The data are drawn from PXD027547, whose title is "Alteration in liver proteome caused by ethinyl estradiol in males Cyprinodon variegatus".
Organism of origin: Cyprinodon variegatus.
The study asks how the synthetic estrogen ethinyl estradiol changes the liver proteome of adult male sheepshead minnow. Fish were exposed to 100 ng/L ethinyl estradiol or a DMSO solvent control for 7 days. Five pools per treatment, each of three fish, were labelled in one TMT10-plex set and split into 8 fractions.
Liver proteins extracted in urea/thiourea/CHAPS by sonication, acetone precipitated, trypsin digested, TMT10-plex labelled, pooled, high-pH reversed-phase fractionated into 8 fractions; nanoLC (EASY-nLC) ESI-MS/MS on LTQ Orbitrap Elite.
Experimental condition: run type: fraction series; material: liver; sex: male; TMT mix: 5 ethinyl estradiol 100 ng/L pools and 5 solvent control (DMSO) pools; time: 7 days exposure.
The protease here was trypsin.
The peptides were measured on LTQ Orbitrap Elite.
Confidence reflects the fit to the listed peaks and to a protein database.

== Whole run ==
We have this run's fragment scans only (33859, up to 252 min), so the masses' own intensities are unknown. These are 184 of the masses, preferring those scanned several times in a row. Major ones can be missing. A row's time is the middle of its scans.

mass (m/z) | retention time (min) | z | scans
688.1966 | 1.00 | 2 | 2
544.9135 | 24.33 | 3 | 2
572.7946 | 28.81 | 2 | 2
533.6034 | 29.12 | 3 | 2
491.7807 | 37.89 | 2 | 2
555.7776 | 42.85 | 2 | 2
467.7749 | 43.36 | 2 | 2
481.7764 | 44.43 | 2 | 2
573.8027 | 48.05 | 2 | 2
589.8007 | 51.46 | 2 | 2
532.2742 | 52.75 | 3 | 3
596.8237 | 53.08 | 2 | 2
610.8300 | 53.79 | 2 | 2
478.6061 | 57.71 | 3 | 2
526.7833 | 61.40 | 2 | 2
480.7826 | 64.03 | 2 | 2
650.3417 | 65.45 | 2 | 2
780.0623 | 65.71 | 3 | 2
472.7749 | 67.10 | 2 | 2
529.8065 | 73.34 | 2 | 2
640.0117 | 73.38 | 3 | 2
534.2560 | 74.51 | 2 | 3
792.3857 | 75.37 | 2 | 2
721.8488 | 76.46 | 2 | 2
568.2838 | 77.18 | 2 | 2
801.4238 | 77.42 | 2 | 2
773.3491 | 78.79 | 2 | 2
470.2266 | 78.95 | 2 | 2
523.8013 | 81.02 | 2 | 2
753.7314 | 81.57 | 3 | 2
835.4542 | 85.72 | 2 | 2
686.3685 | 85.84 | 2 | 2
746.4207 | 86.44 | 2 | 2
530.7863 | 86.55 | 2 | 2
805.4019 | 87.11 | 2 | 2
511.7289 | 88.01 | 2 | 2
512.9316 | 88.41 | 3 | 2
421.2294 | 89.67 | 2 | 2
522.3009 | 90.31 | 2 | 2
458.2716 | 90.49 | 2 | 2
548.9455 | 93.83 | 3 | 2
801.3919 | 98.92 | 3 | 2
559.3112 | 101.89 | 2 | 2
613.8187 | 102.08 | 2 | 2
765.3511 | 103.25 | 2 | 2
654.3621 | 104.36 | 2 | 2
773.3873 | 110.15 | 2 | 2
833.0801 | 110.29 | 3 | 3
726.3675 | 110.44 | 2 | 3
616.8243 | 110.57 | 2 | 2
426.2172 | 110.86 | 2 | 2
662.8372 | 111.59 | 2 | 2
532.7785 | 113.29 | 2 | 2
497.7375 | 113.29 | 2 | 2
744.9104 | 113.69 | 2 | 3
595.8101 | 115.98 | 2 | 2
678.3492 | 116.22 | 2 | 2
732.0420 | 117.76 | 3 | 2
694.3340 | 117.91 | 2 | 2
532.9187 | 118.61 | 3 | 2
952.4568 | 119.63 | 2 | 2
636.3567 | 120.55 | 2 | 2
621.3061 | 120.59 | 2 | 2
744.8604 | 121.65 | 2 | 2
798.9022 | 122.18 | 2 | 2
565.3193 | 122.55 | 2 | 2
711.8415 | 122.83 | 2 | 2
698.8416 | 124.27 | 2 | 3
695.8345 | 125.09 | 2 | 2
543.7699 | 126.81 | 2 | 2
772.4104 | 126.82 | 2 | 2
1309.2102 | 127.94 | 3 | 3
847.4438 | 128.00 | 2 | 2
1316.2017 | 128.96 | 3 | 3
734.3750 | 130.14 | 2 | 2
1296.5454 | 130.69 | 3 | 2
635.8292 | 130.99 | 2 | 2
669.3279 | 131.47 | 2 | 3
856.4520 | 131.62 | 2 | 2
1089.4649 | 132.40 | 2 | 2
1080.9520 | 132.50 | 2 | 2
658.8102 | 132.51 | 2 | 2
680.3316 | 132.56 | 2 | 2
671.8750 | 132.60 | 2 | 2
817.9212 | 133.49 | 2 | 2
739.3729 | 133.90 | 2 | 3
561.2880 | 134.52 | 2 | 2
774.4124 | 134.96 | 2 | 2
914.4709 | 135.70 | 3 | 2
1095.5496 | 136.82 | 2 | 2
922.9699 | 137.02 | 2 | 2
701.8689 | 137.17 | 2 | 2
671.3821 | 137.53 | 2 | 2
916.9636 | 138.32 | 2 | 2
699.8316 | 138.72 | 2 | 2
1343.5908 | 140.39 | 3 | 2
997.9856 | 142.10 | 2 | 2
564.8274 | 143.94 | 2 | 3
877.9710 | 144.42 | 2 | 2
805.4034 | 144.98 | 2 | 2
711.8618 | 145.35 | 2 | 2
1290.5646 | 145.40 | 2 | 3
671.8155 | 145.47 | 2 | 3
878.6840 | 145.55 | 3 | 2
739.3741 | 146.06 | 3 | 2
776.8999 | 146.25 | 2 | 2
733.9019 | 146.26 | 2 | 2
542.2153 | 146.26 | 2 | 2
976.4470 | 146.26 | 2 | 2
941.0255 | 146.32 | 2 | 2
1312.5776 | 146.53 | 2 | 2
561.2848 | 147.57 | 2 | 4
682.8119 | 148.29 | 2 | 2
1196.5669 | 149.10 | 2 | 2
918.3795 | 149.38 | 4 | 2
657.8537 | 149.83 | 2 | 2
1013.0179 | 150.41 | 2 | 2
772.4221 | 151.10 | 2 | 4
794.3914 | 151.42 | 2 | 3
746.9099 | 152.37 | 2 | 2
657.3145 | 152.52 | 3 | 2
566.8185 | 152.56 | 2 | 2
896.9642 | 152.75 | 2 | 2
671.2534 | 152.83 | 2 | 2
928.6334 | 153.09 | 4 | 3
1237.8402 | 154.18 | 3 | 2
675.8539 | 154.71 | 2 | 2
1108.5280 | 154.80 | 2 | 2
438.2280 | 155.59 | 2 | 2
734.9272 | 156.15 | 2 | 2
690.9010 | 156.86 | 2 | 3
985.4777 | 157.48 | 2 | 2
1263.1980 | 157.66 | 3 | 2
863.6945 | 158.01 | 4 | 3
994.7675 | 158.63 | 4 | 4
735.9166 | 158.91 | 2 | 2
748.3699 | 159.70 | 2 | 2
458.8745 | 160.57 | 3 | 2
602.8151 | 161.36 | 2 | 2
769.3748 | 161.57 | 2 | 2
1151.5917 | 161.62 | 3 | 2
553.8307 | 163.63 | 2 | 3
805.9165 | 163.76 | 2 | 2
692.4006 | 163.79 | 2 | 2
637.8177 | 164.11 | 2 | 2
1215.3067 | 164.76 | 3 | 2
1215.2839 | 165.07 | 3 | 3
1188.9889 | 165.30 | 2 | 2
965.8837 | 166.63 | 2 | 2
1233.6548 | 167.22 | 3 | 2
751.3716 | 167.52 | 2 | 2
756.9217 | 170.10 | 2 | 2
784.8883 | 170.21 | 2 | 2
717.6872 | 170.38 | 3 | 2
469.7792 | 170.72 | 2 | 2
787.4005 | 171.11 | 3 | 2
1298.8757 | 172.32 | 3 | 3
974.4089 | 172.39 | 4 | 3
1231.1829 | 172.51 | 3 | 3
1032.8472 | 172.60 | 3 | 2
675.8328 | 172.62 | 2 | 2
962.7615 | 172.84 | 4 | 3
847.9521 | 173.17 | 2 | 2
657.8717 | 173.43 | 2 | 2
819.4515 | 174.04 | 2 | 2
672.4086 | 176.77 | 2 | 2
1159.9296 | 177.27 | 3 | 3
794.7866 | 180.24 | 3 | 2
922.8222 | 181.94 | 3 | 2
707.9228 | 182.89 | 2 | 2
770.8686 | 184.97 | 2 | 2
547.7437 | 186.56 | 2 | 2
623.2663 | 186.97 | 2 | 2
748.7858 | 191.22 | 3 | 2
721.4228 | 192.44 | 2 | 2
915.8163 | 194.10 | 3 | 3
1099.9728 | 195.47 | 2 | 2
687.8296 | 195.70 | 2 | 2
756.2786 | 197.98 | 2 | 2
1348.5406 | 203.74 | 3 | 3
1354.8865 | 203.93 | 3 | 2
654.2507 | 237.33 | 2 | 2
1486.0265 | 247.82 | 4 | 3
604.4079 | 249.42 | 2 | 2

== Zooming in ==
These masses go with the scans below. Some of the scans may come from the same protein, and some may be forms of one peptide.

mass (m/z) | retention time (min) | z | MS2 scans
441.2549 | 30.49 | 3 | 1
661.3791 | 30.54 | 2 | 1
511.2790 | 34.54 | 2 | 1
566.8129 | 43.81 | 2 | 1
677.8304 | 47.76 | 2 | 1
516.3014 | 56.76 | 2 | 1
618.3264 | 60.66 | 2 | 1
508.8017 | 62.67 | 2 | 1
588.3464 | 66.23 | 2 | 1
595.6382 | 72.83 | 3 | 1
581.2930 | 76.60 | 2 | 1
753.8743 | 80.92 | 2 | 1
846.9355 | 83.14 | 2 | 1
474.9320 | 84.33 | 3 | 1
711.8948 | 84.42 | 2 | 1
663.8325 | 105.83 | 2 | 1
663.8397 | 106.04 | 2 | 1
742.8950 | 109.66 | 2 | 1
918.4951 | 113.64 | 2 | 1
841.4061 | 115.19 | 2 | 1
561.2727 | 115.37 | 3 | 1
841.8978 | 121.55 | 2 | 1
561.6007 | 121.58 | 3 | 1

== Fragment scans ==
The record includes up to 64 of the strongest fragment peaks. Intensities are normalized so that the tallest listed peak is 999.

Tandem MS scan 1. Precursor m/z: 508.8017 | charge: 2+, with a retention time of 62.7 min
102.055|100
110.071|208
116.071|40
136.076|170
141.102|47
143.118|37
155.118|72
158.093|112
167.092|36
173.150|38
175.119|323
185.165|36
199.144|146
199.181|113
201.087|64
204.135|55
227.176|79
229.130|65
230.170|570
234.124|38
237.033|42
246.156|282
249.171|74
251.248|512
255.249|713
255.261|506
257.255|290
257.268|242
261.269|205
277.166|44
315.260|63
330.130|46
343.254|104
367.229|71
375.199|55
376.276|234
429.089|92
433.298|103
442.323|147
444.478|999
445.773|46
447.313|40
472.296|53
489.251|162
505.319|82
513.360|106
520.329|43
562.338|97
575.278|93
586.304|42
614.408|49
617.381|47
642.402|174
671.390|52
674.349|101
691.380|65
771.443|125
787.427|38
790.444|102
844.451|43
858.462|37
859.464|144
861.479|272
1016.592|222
Suggested sequence: (tmt)-LVAEEAR [85%]
From: ATP-binding cassette, sub-family D (ALD), member 1 (A0A3Q2DM09)
Ion assignments:
Imm-E: 102.055
y1-NH3+: 158.093
y1+: 175.119
y2-NH3+: 229.130
intact tag: 230.170
y2+: 246.156
a1+: 315.260
b1+: 343.254
y3+: 375.199
b2+: 442.323
b3+: 513.360
y5+: 575.278
a4+: 614.408
b4+: 642.402
y6+: 674.349
b5+: 771.443
precursor+: 1016.592

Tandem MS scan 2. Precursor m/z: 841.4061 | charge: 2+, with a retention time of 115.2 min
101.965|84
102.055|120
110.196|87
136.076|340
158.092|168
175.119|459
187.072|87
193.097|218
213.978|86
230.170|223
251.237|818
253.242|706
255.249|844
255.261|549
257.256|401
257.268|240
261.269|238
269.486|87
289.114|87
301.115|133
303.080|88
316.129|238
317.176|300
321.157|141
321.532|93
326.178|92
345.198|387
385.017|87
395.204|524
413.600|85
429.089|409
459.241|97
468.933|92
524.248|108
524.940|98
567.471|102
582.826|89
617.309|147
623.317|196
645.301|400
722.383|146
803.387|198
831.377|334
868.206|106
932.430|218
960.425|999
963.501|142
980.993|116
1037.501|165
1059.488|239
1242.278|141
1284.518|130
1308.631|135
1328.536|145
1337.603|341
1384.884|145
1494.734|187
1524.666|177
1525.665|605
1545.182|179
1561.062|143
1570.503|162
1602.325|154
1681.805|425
Suggested sequence: (tmt)-DNGEWEVVEGYR [99%]
From: Glutamate dehydrogenase (A0A3Q2DEG7)
Ion assignments:
Imm-E: 102.055
Imm-Y: 136.076
y1-NH3+: 158.092
y1+: 175.119
intact tag: 230.170
internal-NGE: 301.115
y2-NH3+: 321.157
b1+: 345.198
y3+: 395.204
b2+: 459.241
y4+: 524.248
a4+: 617.309
y5+: 623.317
b4+: 645.301
y6+: 722.383
a5+: 803.387
b5+: 831.377
a6+: 932.430
b6+: 960.425
y8+: 1037.501
b7+: 1059.488
y11+: 1337.603
precursor+: 1681.805

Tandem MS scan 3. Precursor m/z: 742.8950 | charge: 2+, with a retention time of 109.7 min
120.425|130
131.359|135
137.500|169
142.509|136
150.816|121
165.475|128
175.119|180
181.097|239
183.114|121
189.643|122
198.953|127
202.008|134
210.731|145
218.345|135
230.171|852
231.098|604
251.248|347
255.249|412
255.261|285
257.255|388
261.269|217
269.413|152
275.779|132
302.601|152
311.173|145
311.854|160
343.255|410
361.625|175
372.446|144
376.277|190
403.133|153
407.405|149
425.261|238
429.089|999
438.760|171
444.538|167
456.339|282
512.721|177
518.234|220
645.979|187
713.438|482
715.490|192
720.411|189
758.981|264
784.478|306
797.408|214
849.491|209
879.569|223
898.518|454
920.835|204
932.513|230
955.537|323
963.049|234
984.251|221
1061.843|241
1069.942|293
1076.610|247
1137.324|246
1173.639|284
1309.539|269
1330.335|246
Suggested sequence: (tmt)-IIAEGANGPTTPD [99%]
From: Glutamate dehydrogenase (A0A3Q2DEG7)
Ion assignments:
intact tag: 230.171
y2+: 231.098
b1+: 343.255
b2+: 456.339
b5+: 713.438
b6+: 784.478
b7+: 898.518
b8+: 955.537

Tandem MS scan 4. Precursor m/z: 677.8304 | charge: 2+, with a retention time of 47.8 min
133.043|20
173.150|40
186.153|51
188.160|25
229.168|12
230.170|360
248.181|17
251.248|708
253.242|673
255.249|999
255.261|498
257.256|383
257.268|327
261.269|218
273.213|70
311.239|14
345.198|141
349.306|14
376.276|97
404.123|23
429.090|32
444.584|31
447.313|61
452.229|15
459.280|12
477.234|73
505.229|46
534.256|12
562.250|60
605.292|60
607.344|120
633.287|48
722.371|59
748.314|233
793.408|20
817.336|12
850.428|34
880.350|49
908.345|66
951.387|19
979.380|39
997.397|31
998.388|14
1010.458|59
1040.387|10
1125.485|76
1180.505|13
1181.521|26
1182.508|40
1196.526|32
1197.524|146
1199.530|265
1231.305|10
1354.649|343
Suggested sequence: (tmt)-DC(cam)GADC(cam)AK(tmt) [99%]
From: N-acetylneuraminate-9-phosphate synthase (A0A3Q2EFL1)
Ion assignments:
Imm-C(cam): 133.043
intact tag: 230.170
b1+: 345.198
y1+: 376.276
y2+: 447.313
a2+: 477.234
b2+: 505.229
a3+: 534.256
b3+: 562.250
a4+: 605.292
y3+: 607.344
b4+: 633.287
y4+: 722.371
b5+: 748.314
y5+: 793.408
y6+: 850.428
a6+: 880.350
b6+: 908.345
a7+: 951.387
b7+: 979.380
y7+: 1010.458
precursor+: 1354.649

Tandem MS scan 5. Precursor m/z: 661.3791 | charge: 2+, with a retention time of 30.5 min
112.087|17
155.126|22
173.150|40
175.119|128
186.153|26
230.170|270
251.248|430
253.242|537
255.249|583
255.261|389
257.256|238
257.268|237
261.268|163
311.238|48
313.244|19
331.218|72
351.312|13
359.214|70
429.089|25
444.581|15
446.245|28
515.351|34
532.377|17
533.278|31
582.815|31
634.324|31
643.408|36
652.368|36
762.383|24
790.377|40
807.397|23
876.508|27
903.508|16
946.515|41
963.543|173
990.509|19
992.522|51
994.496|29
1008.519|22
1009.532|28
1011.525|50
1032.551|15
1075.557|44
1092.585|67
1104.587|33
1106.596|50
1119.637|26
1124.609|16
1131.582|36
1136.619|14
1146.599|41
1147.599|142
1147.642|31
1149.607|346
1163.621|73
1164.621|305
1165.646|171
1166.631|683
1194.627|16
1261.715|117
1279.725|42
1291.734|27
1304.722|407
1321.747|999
Suggested sequence: (tmt)-ESSEQK(tmt)R [90%]
From: Glutamate dehydrogenase (A0A3Q2DEG7)
Ion assignments:
Imm-R-NH3: 112.087
y1+: 175.119
intact tag: 230.170
a1+: 331.218
b1+: 359.214
b2+: 446.245
y2-NH3+: 515.351
y2+: 532.377
b3+: 533.278
y3-NH3+: 643.408
precursor-H2O++: 652.368
a5+: 762.383
b5+: 790.377
y5+: 876.508
y6-NH3+: 946.515
y6+: 963.543
a6+: 1119.637
b6+: 1147.642
precursor+: 1321.747

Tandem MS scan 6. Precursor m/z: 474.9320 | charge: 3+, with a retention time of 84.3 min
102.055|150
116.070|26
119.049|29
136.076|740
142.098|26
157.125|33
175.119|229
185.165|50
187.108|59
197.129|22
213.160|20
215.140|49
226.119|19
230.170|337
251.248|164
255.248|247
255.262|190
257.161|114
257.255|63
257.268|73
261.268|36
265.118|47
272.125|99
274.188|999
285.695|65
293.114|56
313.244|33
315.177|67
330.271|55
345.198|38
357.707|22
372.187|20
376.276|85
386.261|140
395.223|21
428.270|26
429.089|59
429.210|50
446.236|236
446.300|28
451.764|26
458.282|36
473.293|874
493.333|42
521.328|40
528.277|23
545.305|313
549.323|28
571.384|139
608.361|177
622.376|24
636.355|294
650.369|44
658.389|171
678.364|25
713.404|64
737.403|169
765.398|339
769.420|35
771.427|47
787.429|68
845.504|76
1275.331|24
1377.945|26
Suggested sequence: DK(tmt)YEIVGDVR [99%]
From: Alanine--glyoxylate aminotransferase 2, mitochondrial (A0A3Q2D6X2)
Ion assignments:
Imm-E: 102.055
Imm-Y: 136.076
y1+: 175.119
internal-IV-CO: 185.165
internal-IV: 213.160
intact tag: 230.170
y2-NH3+: 257.161
internal-YE-CO: 265.118
internal-VGD: 272.125
y2+: 274.188
internal-YE: 293.114
y3-NH3+: 372.187
y4-NH3+: 429.210
y4+: 446.236
b2+: 473.293
internal-K(tmt)Y-CO: 493.333
internal-K(tmt)Y: 521.328
y5-NH3+: 528.277
y5+: 545.305
a3+: 608.361
b3+: 636.355
internal-K(tmt)YE: 650.369
y6+: 658.389
a4+: 737.403
b4+: 765.398
y7-H2O+: 769.420
y7+: 787.429

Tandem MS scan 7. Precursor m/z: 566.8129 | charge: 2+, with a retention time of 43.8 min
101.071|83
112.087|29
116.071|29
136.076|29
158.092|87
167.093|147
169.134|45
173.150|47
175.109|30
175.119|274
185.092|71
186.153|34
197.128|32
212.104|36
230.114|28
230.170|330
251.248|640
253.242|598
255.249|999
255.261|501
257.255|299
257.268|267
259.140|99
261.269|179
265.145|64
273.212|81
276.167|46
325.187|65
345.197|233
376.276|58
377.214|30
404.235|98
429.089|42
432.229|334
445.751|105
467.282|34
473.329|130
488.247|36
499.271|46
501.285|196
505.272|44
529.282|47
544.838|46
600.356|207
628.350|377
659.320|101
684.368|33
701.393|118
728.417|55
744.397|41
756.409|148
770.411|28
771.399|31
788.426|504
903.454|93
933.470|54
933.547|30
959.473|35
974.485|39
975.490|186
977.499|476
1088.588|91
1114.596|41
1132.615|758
Suggested sequence: (tmt)-DSPVQTTR [99%]
From: Alanine--glyoxylate aminotransferase 2, mitochondrial (A0A3Q2D6X2)
Ion assignments:
Imm-Q: 101.071
Imm-R-NH3: 112.087
y1-NH3+: 158.092
y1+: 175.119
intact tag: 230.170
y2-NH3+: 259.140
y2+: 276.167
internal-PVQ: 325.187
b1+: 345.197
y3+: 377.214
a2+: 404.235
b2+: 432.229
y4-NH3+: 488.247
a3+: 501.285
y4+: 505.272
b3+: 529.282
a4+: 600.356
b4+: 628.350
y6-NH3+: 684.368
y6+: 701.393
a5+: 728.417
b5+: 756.409
y7-H2O+: 770.411
y7-NH3+: 771.399
y7+: 788.426
precursor+: 1132.615

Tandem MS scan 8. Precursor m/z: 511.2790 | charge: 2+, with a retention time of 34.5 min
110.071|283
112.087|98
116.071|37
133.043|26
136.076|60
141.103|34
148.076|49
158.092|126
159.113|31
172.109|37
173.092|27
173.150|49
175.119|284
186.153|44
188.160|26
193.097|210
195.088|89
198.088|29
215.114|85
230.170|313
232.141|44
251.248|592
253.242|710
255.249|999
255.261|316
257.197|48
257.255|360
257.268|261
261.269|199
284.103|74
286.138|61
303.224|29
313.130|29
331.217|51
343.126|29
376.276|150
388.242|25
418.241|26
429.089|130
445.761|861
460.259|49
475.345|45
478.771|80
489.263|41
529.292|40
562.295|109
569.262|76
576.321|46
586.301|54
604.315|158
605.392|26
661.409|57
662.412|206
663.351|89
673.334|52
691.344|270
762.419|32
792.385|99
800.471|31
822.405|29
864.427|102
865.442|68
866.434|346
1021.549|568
Suggested sequence: (tmt)-TEGSSVGR [90%]
From: Peptide-N(4)-(N-acetyl-beta-glucosaminyl)asparagine amidase (A0A3Q2CPZ5)
Ion assignments:
Imm-R-NH3: 112.087
y1-NH3+: 158.092
y1+: 175.119
y2-NH3+: 215.114
intact tag: 230.170
y2+: 232.141
a1+: 303.224
b1+: 331.217
y4+: 418.241
b2+: 460.259
y6+: 562.295
a4+: 576.321
b4-H2O+: 586.301
b4+: 604.315
a5+: 663.351
b5-H2O+: 673.334
b5+: 691.344
precursor+: 1021.549

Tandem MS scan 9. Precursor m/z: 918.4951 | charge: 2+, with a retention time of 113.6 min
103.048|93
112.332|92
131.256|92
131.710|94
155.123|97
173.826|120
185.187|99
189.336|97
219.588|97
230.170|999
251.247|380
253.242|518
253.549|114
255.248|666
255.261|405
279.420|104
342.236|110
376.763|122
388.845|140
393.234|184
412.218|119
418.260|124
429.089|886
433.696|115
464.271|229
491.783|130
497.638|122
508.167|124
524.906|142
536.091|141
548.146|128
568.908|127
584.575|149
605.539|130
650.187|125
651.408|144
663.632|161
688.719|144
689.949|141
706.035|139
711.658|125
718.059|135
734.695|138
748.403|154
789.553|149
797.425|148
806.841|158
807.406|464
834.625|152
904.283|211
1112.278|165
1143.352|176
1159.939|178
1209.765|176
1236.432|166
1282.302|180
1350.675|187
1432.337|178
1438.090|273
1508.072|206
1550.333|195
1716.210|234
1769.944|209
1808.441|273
Suggested sequence: (tmt)-YAVEDPLAEENK(tmt) [45%]
From: BAAT/Acyl-CoA thioester hydrolase C-terminal domain-containing protein (A0A3Q2E071), if the peptide is right
Ion assignments:
intact tag: 230.170
b1+: 393.234
b2+: 464.271
y4+: 748.403
b5+: 807.406

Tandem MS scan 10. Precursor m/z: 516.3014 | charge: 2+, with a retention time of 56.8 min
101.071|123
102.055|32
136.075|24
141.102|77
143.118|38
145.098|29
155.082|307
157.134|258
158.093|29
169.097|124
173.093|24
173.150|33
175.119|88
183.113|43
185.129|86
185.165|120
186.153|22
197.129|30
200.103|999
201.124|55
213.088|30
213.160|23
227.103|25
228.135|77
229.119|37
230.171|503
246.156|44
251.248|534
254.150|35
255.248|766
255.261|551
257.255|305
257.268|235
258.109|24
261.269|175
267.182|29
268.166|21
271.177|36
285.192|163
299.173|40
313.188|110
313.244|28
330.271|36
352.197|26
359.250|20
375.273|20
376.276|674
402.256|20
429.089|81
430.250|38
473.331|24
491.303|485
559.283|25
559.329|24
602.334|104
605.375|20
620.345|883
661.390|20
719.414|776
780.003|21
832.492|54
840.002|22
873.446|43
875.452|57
Suggested sequence: GAAIVEDK(tmt) [99%]
From: Glutamate dehydrogenase (A0A3Q2DEG7)
Ion assignments:
a2+: 101.071
Imm-E: 102.055
internal-AI-CO: 157.134
internal-AI: 185.129
internal-IV-CO: 185.165
b3+: 200.103
internal-VE-CO: 201.124
internal-IV: 213.160
internal-VE: 229.119
intact tag: 230.171
a4+: 285.192
b4+: 313.188
y1-NH3+: 359.250
y1+: 376.276
y2+: 491.303
y3-H2O+: 602.334
y3+: 620.345
y4+: 719.414
y5+: 832.492

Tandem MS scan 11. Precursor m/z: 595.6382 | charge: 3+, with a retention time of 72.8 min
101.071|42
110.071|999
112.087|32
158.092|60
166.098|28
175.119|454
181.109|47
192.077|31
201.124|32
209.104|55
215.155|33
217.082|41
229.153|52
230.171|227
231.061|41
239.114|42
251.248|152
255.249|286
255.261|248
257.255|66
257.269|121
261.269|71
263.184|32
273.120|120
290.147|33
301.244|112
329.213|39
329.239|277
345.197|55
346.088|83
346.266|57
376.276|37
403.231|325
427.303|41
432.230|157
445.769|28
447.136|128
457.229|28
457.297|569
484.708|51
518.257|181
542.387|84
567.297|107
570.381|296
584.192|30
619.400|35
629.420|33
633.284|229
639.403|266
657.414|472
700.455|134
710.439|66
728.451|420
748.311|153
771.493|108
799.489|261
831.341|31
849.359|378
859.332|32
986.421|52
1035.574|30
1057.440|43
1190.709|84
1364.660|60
Suggested sequence: (tmt)-VQISAAHTDDDIDR [99%]
From: 2-amino-3-ketobutyrate coenzyme A ligase, mitochondrial (A0A3Q2C8Y7)
Ion assignments:
Imm-Q: 101.071
Imm-H: 110.071
Imm-R-NH3: 112.087
y1-NH3+: 158.092
y1+: 175.119
internal-AH-CO: 181.109
internal-IS: 201.124
internal-AH: 209.104
internal-TD: 217.082
intact tag: 230.171
internal-DD: 231.061
internal-HT: 239.114
y2-NH3+: 273.120
y2+: 290.147
a1+: 301.244
b1+: 329.239
internal-DDD: 346.088
y3+: 403.231
internal-TDDD: 447.136
b2+: 457.297
y8-H2O++: 484.708
y4+: 518.257
a3+: 542.387
b3+: 570.381
a4+: 629.420
y5+: 633.284
b4-H2O+: 639.403
b4+: 657.414
a5+: 700.455
b5-H2O+: 710.439
b5+: 728.451
y6+: 748.311
a6+: 771.493
b6+: 799.489
y7-H2O+: 831.341
y7+: 849.359
y8+: 986.421
b11-H2O+: 1364.660

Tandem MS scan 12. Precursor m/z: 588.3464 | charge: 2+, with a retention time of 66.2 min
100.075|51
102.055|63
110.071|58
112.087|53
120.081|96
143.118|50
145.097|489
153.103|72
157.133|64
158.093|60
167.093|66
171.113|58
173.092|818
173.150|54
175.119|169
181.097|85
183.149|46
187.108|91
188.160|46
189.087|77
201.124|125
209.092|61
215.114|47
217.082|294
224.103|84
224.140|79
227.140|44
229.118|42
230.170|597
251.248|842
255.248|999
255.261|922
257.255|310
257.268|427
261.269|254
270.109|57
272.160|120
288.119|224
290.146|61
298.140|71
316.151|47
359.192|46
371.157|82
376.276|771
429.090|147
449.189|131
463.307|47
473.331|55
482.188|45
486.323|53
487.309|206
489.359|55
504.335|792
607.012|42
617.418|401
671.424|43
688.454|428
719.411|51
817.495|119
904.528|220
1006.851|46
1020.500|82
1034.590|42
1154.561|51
Suggested sequence: TAVSEAIQK(tmt) [99%]
From: Ribulose-phosphate 3-epimerase (A0A3Q2DRM6)
Ion assignments:
Imm-E: 102.055
a2+: 145.097
b2+: 173.092
intact tag: 230.170
internal-SEA-H2O: 270.109
b3+: 272.160
internal-SEA: 288.119
internal-VSE-H2O: 298.140
internal-VSE: 316.151
b4+: 359.192
y1+: 376.276
y2-H2O+: 486.323
y2-NH3+: 487.309
y2+: 504.335
y3+: 617.418
y4-NH3+: 671.424
y4+: 688.454
y5+: 817.495
y6+: 904.528

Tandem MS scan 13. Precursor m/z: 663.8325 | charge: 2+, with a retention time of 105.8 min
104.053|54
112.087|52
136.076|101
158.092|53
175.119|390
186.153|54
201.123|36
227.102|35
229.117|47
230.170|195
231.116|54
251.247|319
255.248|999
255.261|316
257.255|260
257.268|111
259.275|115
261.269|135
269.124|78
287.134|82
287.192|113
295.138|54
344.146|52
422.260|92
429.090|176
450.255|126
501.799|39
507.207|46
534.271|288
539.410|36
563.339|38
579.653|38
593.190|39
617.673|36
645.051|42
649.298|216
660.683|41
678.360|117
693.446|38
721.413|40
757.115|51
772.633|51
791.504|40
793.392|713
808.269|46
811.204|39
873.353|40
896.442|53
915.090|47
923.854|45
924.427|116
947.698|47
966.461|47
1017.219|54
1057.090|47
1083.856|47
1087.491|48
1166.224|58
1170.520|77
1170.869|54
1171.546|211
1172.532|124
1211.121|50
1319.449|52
Suggested sequence: (tmt)-GYLDDMVER [99%]
From: BAAT/Acyl-CoA thioester hydrolase C-terminal domain-containing protein (A0A3Q2E071)
Ion assignments:
Imm-M: 104.053
Imm-R-NH3: 112.087
Imm-Y: 136.076
y1-NH3+: 158.092
y1+: 175.119
intact tag: 230.170
y2-NH3+: 287.134
b1+: 287.192
internal-LDD: 344.146
a2+: 422.260
b2+: 450.255
internal-YLDD: 507.207
y4+: 534.271
b3+: 563.339
y5+: 649.298
b4+: 678.360
b5+: 793.392
a6+: 896.442
b6+: 924.427

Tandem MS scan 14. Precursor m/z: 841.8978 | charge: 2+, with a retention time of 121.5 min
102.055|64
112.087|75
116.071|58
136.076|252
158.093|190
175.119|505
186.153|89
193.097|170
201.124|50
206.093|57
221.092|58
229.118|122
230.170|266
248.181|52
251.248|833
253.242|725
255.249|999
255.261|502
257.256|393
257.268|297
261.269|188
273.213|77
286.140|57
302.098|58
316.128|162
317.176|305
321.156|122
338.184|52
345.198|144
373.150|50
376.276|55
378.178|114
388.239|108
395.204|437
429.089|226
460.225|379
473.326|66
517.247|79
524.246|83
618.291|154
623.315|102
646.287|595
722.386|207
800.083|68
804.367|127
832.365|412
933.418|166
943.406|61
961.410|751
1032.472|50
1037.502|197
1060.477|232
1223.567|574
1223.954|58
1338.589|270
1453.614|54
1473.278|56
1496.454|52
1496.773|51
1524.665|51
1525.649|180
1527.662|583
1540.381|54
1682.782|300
Compared with scan 2, the neutral mass is about 0.98 Da heavier. Shared peaks include that scan's b1+, y1+, y3+, y4+, y5+, y6+ and y8+. Moved by the same mass: that scan's b2+ to 460.225, b4+ to 646.287, b5+ to 832.365, b6+ to 961.410, b7+ to 1060.477.
Suggested sequence: (tmt)-DN(deam)GEWEVVEGYR [99%]
From: Glutamate dehydrogenase (A0A3Q2DEG7)
Ion assignments:
Imm-E: 102.055
Imm-R-NH3: 112.087
Imm-Y: 136.076
y1-NH3+: 158.093
y1+: 175.119
internal-GY-CO: 193.097
internal-EV-CO: 201.124
internal-GY: 221.092
internal-EV: 229.118
intact tag: 230.170
internal-VEG: 286.140
internal-N(deam)GE: 302.098
internal-EW: 316.128
y2-NH3+: 321.156
y2+: 338.184
b1+: 345.198
internal-GEW: 373.150
y3-NH3+: 378.178
y3+: 395.204
b2+: 460.225
b3+: 517.247
y4+: 524.246
a4+: 618.291
y5+: 623.315
b4+: 646.287
y6+: 722.386
a5+: 804.367
b5+: 832.365
a6+: 933.418
b6-H2O+: 943.406
b6+: 961.410
y8+: 1037.502
b7+: 1060.477
y10+: 1223.567
y11+: 1338.589
precursor+: 1682.782

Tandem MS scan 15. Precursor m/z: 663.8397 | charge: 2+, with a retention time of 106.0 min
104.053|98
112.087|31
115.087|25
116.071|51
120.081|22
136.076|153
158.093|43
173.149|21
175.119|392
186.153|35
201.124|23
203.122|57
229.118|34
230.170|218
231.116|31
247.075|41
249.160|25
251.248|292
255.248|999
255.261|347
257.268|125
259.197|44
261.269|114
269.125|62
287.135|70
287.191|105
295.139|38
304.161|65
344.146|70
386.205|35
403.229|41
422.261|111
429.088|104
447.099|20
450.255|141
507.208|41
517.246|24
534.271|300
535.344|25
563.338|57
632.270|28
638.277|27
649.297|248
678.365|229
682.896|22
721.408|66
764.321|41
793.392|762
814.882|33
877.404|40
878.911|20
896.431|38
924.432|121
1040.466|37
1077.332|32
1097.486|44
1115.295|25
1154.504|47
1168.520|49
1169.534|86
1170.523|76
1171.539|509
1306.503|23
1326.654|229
The same precursor as scan 13 and at about the same time. Shared peaks include that scan's b2+, b3+, b4+, b5+, b6+, y1+, y4+ and y5+.
Suggested sequence: (tmt)-GYLDDMVER [90%]
From: BAAT/Acyl-CoA thioester hydrolase C-terminal domain-containing protein (A0A3Q2E071)
Ion assignments:
Imm-M: 104.053
Imm-R-NH3: 112.087
Imm-Y: 136.076
y1-NH3+: 158.093
y1+: 175.119
internal-LD-CO: 201.124
internal-MV-CO: 203.122
internal-LD: 229.118
intact tag: 230.170
internal-MV: 231.116
internal-DM: 247.075
a1+: 259.197
y2-NH3+: 287.135
b1+: 287.191
y2+: 304.161
internal-LDD: 344.146
y3-NH3+: 386.205
y3+: 403.229
a2+: 422.261
b2+: 450.255
internal-YLDD: 507.208
y4-NH3+: 517.246
y4+: 534.271
a3+: 535.344
b3+: 563.338
y5-NH3+: 632.270
y5+: 649.297
b4+: 678.365
y6+: 764.321
b5+: 793.392
y7+: 877.404
b6+: 924.432
y8+: 1040.466
precursor+: 1326.654

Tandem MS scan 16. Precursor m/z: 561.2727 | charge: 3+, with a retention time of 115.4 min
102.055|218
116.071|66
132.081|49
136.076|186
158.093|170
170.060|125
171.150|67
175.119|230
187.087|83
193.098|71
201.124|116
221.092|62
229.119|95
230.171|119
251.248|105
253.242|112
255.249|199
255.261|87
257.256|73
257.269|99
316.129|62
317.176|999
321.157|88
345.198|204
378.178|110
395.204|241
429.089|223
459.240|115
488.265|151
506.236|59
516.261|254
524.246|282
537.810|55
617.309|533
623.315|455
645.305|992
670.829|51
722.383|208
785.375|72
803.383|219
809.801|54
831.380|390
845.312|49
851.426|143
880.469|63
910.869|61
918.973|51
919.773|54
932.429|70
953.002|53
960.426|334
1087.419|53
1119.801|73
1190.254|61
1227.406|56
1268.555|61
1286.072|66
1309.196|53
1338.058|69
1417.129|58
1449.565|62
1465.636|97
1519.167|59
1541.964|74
Same neutral mass as scan 2, at another charge and at about the same time. Recurring here: scan 2's b4+, b5+, b6+, y1+, y3+, y4+, y5+ and y6+.
Suggested sequence: (tmt)-DNGEWEVVEGYR [99%]
From: Glutamate dehydrogenase (A0A3Q2DEG7)
Ion assignments:
Imm-E: 102.055
Imm-Y: 136.076
y1-NH3+: 158.093
y1+: 175.119
internal-GY-CO: 193.098
internal-EV-CO: 201.124
internal-GY: 221.092
internal-EV: 229.119
intact tag: 230.171
internal-EW: 316.129
y2-NH3+: 321.157
b1+: 345.198
y3-NH3+: 378.178
y3+: 395.204
b2+: 459.240
a3+: 488.265
y4-H2O+: 506.236
b3+: 516.261
y4+: 524.246
a4+: 617.309
y5+: 623.315
b4+: 645.305
y6+: 722.383
a5+: 803.383
b5+: 831.380
y7+: 851.426
a6+: 932.429
b6+: 960.426

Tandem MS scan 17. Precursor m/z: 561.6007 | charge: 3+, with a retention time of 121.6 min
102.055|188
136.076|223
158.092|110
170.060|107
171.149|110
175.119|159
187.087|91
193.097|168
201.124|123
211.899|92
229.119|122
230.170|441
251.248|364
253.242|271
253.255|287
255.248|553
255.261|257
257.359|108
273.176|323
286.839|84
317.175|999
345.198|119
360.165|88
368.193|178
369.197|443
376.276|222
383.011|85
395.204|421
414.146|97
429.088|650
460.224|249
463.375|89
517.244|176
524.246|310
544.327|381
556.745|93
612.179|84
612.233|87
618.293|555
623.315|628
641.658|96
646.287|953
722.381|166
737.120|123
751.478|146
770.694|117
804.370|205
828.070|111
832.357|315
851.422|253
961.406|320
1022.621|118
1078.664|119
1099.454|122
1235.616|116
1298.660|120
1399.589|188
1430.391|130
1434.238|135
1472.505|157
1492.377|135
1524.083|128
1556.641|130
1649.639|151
The same neutral mass as scan 14, at another charge and at about the same time. Recurring here: that scan's b4+, b5+, b6+, y1+, y3+, y4+, y5+ and y6+.
Suggested sequence: (tmt)-DN(deam)GEWEVVEGYR [99%]
From: Glutamate dehydrogenase (A0A3Q2DEG7)
Ion assignments:
Imm-E: 102.055
Imm-Y: 136.076
y1-NH3+: 158.092
y1+: 175.119
intact tag: 230.170
b1+: 345.198
y3+: 395.204
b2+: 460.224
b3+: 517.244
y4+: 524.246
a4+: 618.293
y5+: 623.315
b4+: 646.287
y6+: 722.381
a5+: 804.370
b5+: 832.357
y7+: 851.422
b6+: 961.406

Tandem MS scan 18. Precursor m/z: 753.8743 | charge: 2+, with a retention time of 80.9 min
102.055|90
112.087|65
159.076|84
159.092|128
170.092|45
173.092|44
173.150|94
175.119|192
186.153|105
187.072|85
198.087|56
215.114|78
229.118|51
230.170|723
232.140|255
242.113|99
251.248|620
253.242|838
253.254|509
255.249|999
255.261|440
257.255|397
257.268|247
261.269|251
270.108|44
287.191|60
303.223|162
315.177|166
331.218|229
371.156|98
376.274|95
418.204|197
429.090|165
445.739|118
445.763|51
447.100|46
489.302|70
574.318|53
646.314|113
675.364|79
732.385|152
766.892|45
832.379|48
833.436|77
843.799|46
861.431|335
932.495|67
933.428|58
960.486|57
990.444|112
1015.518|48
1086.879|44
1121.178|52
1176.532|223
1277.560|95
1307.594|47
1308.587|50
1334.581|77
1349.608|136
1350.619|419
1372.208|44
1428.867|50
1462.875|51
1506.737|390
Suggested sequence: (tmt)-TWGTGEVEGEGR [99%]
From: Synaptosomal-associated protein (A0A3Q2E8I1)
Ion assignments:
Imm-E: 102.055
Imm-R-NH3: 112.087
Imm-W: 159.092
y1+: 175.119
y2-NH3+: 215.114
intact tag: 230.170
y2+: 232.140
a1+: 303.223
b1+: 331.218
y4+: 418.204
a2+: 489.302
b3+: 574.318
y6+: 646.314
b4+: 675.364
b5+: 732.385
y8+: 832.379
a6+: 833.436
b6+: 861.431
y9+: 933.428
y10+: 990.444
y11+: 1176.532
precursor+: 1506.737

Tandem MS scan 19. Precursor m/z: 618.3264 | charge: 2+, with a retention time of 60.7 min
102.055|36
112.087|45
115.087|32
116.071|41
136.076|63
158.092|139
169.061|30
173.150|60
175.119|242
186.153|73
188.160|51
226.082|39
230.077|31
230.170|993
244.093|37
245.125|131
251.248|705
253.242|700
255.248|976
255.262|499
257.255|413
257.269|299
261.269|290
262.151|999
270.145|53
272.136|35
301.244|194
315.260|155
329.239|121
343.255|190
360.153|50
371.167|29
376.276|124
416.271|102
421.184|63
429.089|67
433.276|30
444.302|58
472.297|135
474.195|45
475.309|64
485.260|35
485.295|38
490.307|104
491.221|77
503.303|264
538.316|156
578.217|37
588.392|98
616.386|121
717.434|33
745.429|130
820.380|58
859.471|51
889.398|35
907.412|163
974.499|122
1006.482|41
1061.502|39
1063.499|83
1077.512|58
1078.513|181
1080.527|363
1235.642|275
Suggested sequence: (tmt)-VSSIENDSR [99%]
From: Synaptosomal-associated protein (A0A3Q2E8I1)
Ion assignments:
Imm-E: 102.055
Imm-R-NH3: 112.087
y1-NH3+: 158.092
y1+: 175.119
intact tag: 230.170
y2-NH3+: 245.125
y2+: 262.151
a1+: 301.244
b1+: 329.239
y3-NH3+: 360.153
b2+: 416.271
y4-NH3+: 474.195
a3+: 475.309
b3-H2O+: 485.295
y4+: 491.221
b3+: 503.303
a4+: 588.392
b4+: 616.386
a5+: 717.434
b5+: 745.429
y7+: 820.380
b6+: 859.471
y8-H2O+: 889.398
y8+: 907.412
b7+: 974.499
precursor+: 1235.642

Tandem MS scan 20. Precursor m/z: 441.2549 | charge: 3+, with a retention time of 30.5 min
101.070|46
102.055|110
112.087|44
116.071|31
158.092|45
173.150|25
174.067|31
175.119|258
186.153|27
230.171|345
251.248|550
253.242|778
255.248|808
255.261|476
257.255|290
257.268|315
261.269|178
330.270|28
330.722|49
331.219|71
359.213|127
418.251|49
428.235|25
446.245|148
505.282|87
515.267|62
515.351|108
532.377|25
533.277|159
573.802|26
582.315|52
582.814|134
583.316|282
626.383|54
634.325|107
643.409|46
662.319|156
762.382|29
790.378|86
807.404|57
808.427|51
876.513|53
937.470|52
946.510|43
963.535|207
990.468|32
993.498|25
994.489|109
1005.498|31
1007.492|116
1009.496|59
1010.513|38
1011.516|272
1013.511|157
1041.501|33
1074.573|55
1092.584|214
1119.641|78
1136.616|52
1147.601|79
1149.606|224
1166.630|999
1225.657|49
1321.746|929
The same neutral mass as scan 5, in a different charge state and at about the same time. The peaks in common include scan 5's b1+, b2+, b3+, b5+, y1+, y2+, y5+ and y6+.
Suggested sequence: (tmt)-ESSEQK(tmt)R [99%]
From: Glutamate dehydrogenase (A0A3Q2DEG7)
Ion assignments:
Imm-Q: 101.070
Imm-E: 102.055
Imm-R-NH3: 112.087
y1-NH3+: 158.092
y1+: 175.119
intact tag: 230.171
y3++: 330.722
a1+: 331.219
b1+: 359.213
a2+: 418.251
b2-H2O+: 428.235
b2+: 446.245
a3+: 505.282
b3-H2O+: 515.267
y2-NH3+: 515.351
y2+: 532.377
b3+: 533.277
a4+: 634.325
y3-NH3+: 643.409
b4+: 662.319
a5+: 762.382
b5+: 790.378
y5+: 876.513
y6-NH3+: 946.510
y6+: 963.535
precursor+: 1321.746

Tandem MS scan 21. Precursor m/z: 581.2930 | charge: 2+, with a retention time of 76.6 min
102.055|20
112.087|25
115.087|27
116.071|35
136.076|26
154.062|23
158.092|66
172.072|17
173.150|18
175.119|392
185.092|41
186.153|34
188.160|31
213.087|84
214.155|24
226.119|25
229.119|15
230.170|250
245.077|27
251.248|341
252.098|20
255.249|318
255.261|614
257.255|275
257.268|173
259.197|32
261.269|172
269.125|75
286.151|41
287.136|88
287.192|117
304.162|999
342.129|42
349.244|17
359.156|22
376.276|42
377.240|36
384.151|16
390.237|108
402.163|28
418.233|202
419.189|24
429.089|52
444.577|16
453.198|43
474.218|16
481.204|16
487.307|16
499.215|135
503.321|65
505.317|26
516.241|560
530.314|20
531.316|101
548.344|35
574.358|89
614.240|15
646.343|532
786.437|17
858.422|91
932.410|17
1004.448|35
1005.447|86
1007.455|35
Suggested sequence: (tmt)-GMLDPDER [99%]
From: Peroxiredoxin-6 (A0A3Q2E494)
Ion assignments:
Imm-E: 102.055
Imm-R-NH3: 112.087
y1-NH3+: 158.092
y1+: 175.119
internal-DP-CO: 185.092
internal-DP: 213.087
internal-LD: 229.119
intact tag: 230.170
internal-DE: 245.077
a1+: 259.197
y2-H2O+: 286.151
y2-NH3+: 287.136
b1+: 287.192
y2+: 304.162
internal-PDE: 342.129
a2+: 390.237
y3-NH3+: 402.163
b2+: 418.233
y3+: 419.189
y4-NH3+: 499.215
a3+: 503.321
y4+: 516.241
b3+: 531.316
y5-NH3+: 614.240
b4+: 646.343
b6+: 858.422

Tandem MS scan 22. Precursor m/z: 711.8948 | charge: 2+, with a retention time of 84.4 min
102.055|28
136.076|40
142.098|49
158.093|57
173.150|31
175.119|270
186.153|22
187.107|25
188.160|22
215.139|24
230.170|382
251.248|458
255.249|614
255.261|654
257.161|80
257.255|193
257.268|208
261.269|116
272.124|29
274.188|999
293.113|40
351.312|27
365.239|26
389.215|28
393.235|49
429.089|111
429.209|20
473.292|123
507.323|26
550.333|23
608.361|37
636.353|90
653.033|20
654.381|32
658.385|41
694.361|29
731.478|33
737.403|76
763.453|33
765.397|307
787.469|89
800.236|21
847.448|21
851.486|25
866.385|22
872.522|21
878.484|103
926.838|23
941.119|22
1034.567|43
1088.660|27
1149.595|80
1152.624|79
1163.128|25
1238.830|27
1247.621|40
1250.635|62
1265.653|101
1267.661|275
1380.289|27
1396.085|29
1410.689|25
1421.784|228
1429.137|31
The same neutral mass as scan 6, at another charge and at about the same time. The peaks in common include that scan's b2+, b3+, b4+, y1+, y2+ and y6+.
Suggested sequence: DK(tmt)YEIVGDVR [99%]
From: Alanine--glyoxylate aminotransferase 2, mitochondrial (A0A3Q2D6X2)
Ion assignments:
Imm-E: 102.055
Imm-Y: 136.076
y1-NH3+: 158.093
y1+: 175.119
intact tag: 230.170
y2-NH3+: 257.161
internal-VGD: 272.124
y2+: 274.188
y3+: 389.215
y4-NH3+: 429.209
b2+: 473.292
a3+: 608.361
b3+: 636.353
y9++: 654.381
y6+: 658.385
a4+: 737.403
internal-K(tmt)YEI: 763.453
b4+: 765.397
b5+: 878.484
b7+: 1034.567
b8+: 1149.595

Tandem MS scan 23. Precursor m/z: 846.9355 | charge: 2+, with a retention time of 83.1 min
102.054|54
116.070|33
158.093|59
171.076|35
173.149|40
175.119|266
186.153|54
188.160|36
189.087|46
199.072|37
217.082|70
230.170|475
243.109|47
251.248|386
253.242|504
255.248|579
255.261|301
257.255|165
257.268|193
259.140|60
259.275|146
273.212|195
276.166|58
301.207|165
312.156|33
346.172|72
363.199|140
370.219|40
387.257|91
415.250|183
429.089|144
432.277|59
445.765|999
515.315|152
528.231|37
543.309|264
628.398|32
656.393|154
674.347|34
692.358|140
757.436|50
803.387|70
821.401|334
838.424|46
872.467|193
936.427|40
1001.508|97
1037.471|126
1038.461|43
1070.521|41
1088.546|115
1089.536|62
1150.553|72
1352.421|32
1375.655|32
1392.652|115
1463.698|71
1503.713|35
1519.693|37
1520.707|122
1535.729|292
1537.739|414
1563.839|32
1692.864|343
Suggested sequence: (tmt)-ANQLTDESLESTR [99%]
From: Synaptosomal-associated protein (A0A3Q2E8I1)
Ion assignments:
Imm-E: 102.054
y1-NH3+: 158.093
y1+: 175.119
intact tag: 230.170
y2-NH3+: 259.140
a1+: 273.212
y2+: 276.166
b1+: 301.207
y3-NH3+: 346.172
y3+: 363.199
a2+: 387.257
b2+: 415.250
a3+: 515.315
b3+: 543.309
a4+: 628.398
b4+: 656.393
y6-H2O+: 674.347
y6+: 692.358
b5+: 757.436
y7-H2O+: 803.387
y7+: 821.401
precursor-NH3++: 838.424
b6+: 872.467
y8+: 936.427
b7+: 1001.508
y9+: 1037.471
b8+: 1088.546
y10+: 1150.553
y12+: 1392.652
precursor+: 1692.864

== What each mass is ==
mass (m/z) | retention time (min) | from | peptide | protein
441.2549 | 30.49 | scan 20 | (tmt)-ESSEQK(tmt)R | Glutamate dehydrogenase (A0A3Q2DEG7)
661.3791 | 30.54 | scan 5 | (tmt)-ESSEQK(tmt)R | Glutamate dehydrogenase (A0A3Q2DEG7)
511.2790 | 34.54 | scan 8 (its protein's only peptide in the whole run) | (tmt)-TEGSSVGR | Peptide-N(4)-(N-acetyl-beta-glucosaminyl)asparagine amidase (A0A3Q2CPZ5) (rests on one peptide)
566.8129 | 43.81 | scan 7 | (tmt)-DSPVQTTR | Alanine--glyoxylate aminotransferase 2, mitochondrial (A0A3Q2D6X2)
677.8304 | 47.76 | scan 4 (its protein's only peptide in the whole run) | (tmt)-DC(cam)GADC(cam)AK(tmt) | N-acetylneuraminate-9-phosphate synthase (A0A3Q2EFL1) (rests on one peptide)
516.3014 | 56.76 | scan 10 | GAAIVEDK(tmt) | Glutamate dehydrogenase (A0A3Q2DEG7)
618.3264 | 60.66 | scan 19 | (tmt)-VSSIENDSR | Synaptosomal-associated protein (A0A3Q2E8I1)
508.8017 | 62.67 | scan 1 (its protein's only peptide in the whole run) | (tmt)-LVAEEAR | ATP-binding cassette, sub-family D (ALD), member 1 (A0A3Q2DM09) (rests on one peptide)
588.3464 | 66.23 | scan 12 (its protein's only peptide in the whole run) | TAVSEAIQK(tmt) | Ribulose-phosphate 3-epimerase (A0A3Q2DRM6) (rests on one peptide)
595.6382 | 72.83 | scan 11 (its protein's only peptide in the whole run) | (tmt)-VQISAAHTDDDIDR | 2-amino-3-ketobutyrate coenzyme A ligase, mitochondrial (A0A3Q2C8Y7) (rests on one peptide)
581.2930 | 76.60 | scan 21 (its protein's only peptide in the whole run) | (tmt)-GMLDPDER | Peroxiredoxin-6 (A0A3Q2E494) (rests on one peptide)
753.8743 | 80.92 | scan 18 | (tmt)-TWGTGEVEGEGR | Synaptosomal-associated protein (A0A3Q2E8I1)
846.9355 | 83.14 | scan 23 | (tmt)-ANQLTDESLESTR | Synaptosomal-associated protein (A0A3Q2E8I1)
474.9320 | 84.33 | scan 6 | DK(tmt)YEIVGDVR | Alanine--glyoxylate aminotransferase 2, mitochondrial (A0A3Q2D6X2)
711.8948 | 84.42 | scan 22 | DK(tmt)YEIVGDVR | Alanine--glyoxylate aminotransferase 2, mitochondrial (A0A3Q2D6X2)
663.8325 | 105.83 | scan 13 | (tmt)-GYLDDMVER | BAAT/Acyl-CoA thioester hydrolase C-terminal domain-containing protein (A0A3Q2E071)
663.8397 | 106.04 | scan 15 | (tmt)-GYLDDMVER | BAAT/Acyl-CoA thioester hydrolase C-terminal domain-containing protein (A0A3Q2E071)
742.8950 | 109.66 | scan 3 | (tmt)-IIAEGANGPTTPD | Glutamate dehydrogenase (A0A3Q2DEG7)
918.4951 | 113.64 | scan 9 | (tmt)-YAVEDPLAEENK(tmt) (only a guess) | BAAT/Acyl-CoA thioester hydrolase C-terminal domain-containing protein (A0A3Q2E071), if the peptide is right
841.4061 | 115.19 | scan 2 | (tmt)-DNGEWEVVEGYR | Glutamate dehydrogenase (A0A3Q2DEG7)
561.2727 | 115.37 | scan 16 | (tmt)-DNGEWEVVEGYR | Glutamate dehydrogenase (A0A3Q2DEG7)
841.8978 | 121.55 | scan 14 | (tmt)-DN(deam)GEWEVVEGYR | Glutamate dehydrogenase (A0A3Q2DEG7)
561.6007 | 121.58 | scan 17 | (tmt)-DN(deam)GEWEVVEGYR | Glutamate dehydrogenase (A0A3Q2DEG7)

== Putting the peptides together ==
- Scans 2, 3, 5, 10, 14, 16, 17 and 20: 4 peptides of Glutamate dehydrogenase (A0A3Q2DEG7). These scans cover residues 61-68, 77-83, 109-120 and 353-365 of its 511 residues.
- Scans 6, 7 and 22: 2 peptides of Alanine--glyoxylate aminotransferase 2, mitochondrial (A0A3Q2D6X2). These scans cover residues 249-256 and 428-437 of its 517 residues.
- Scans 18, 19 and 23: 3 peptides of Synaptosomal-associated protein (A0A3Q2E8I1). These scans cover residues 33-45, 110-118 and 122-133 of its 233 residues.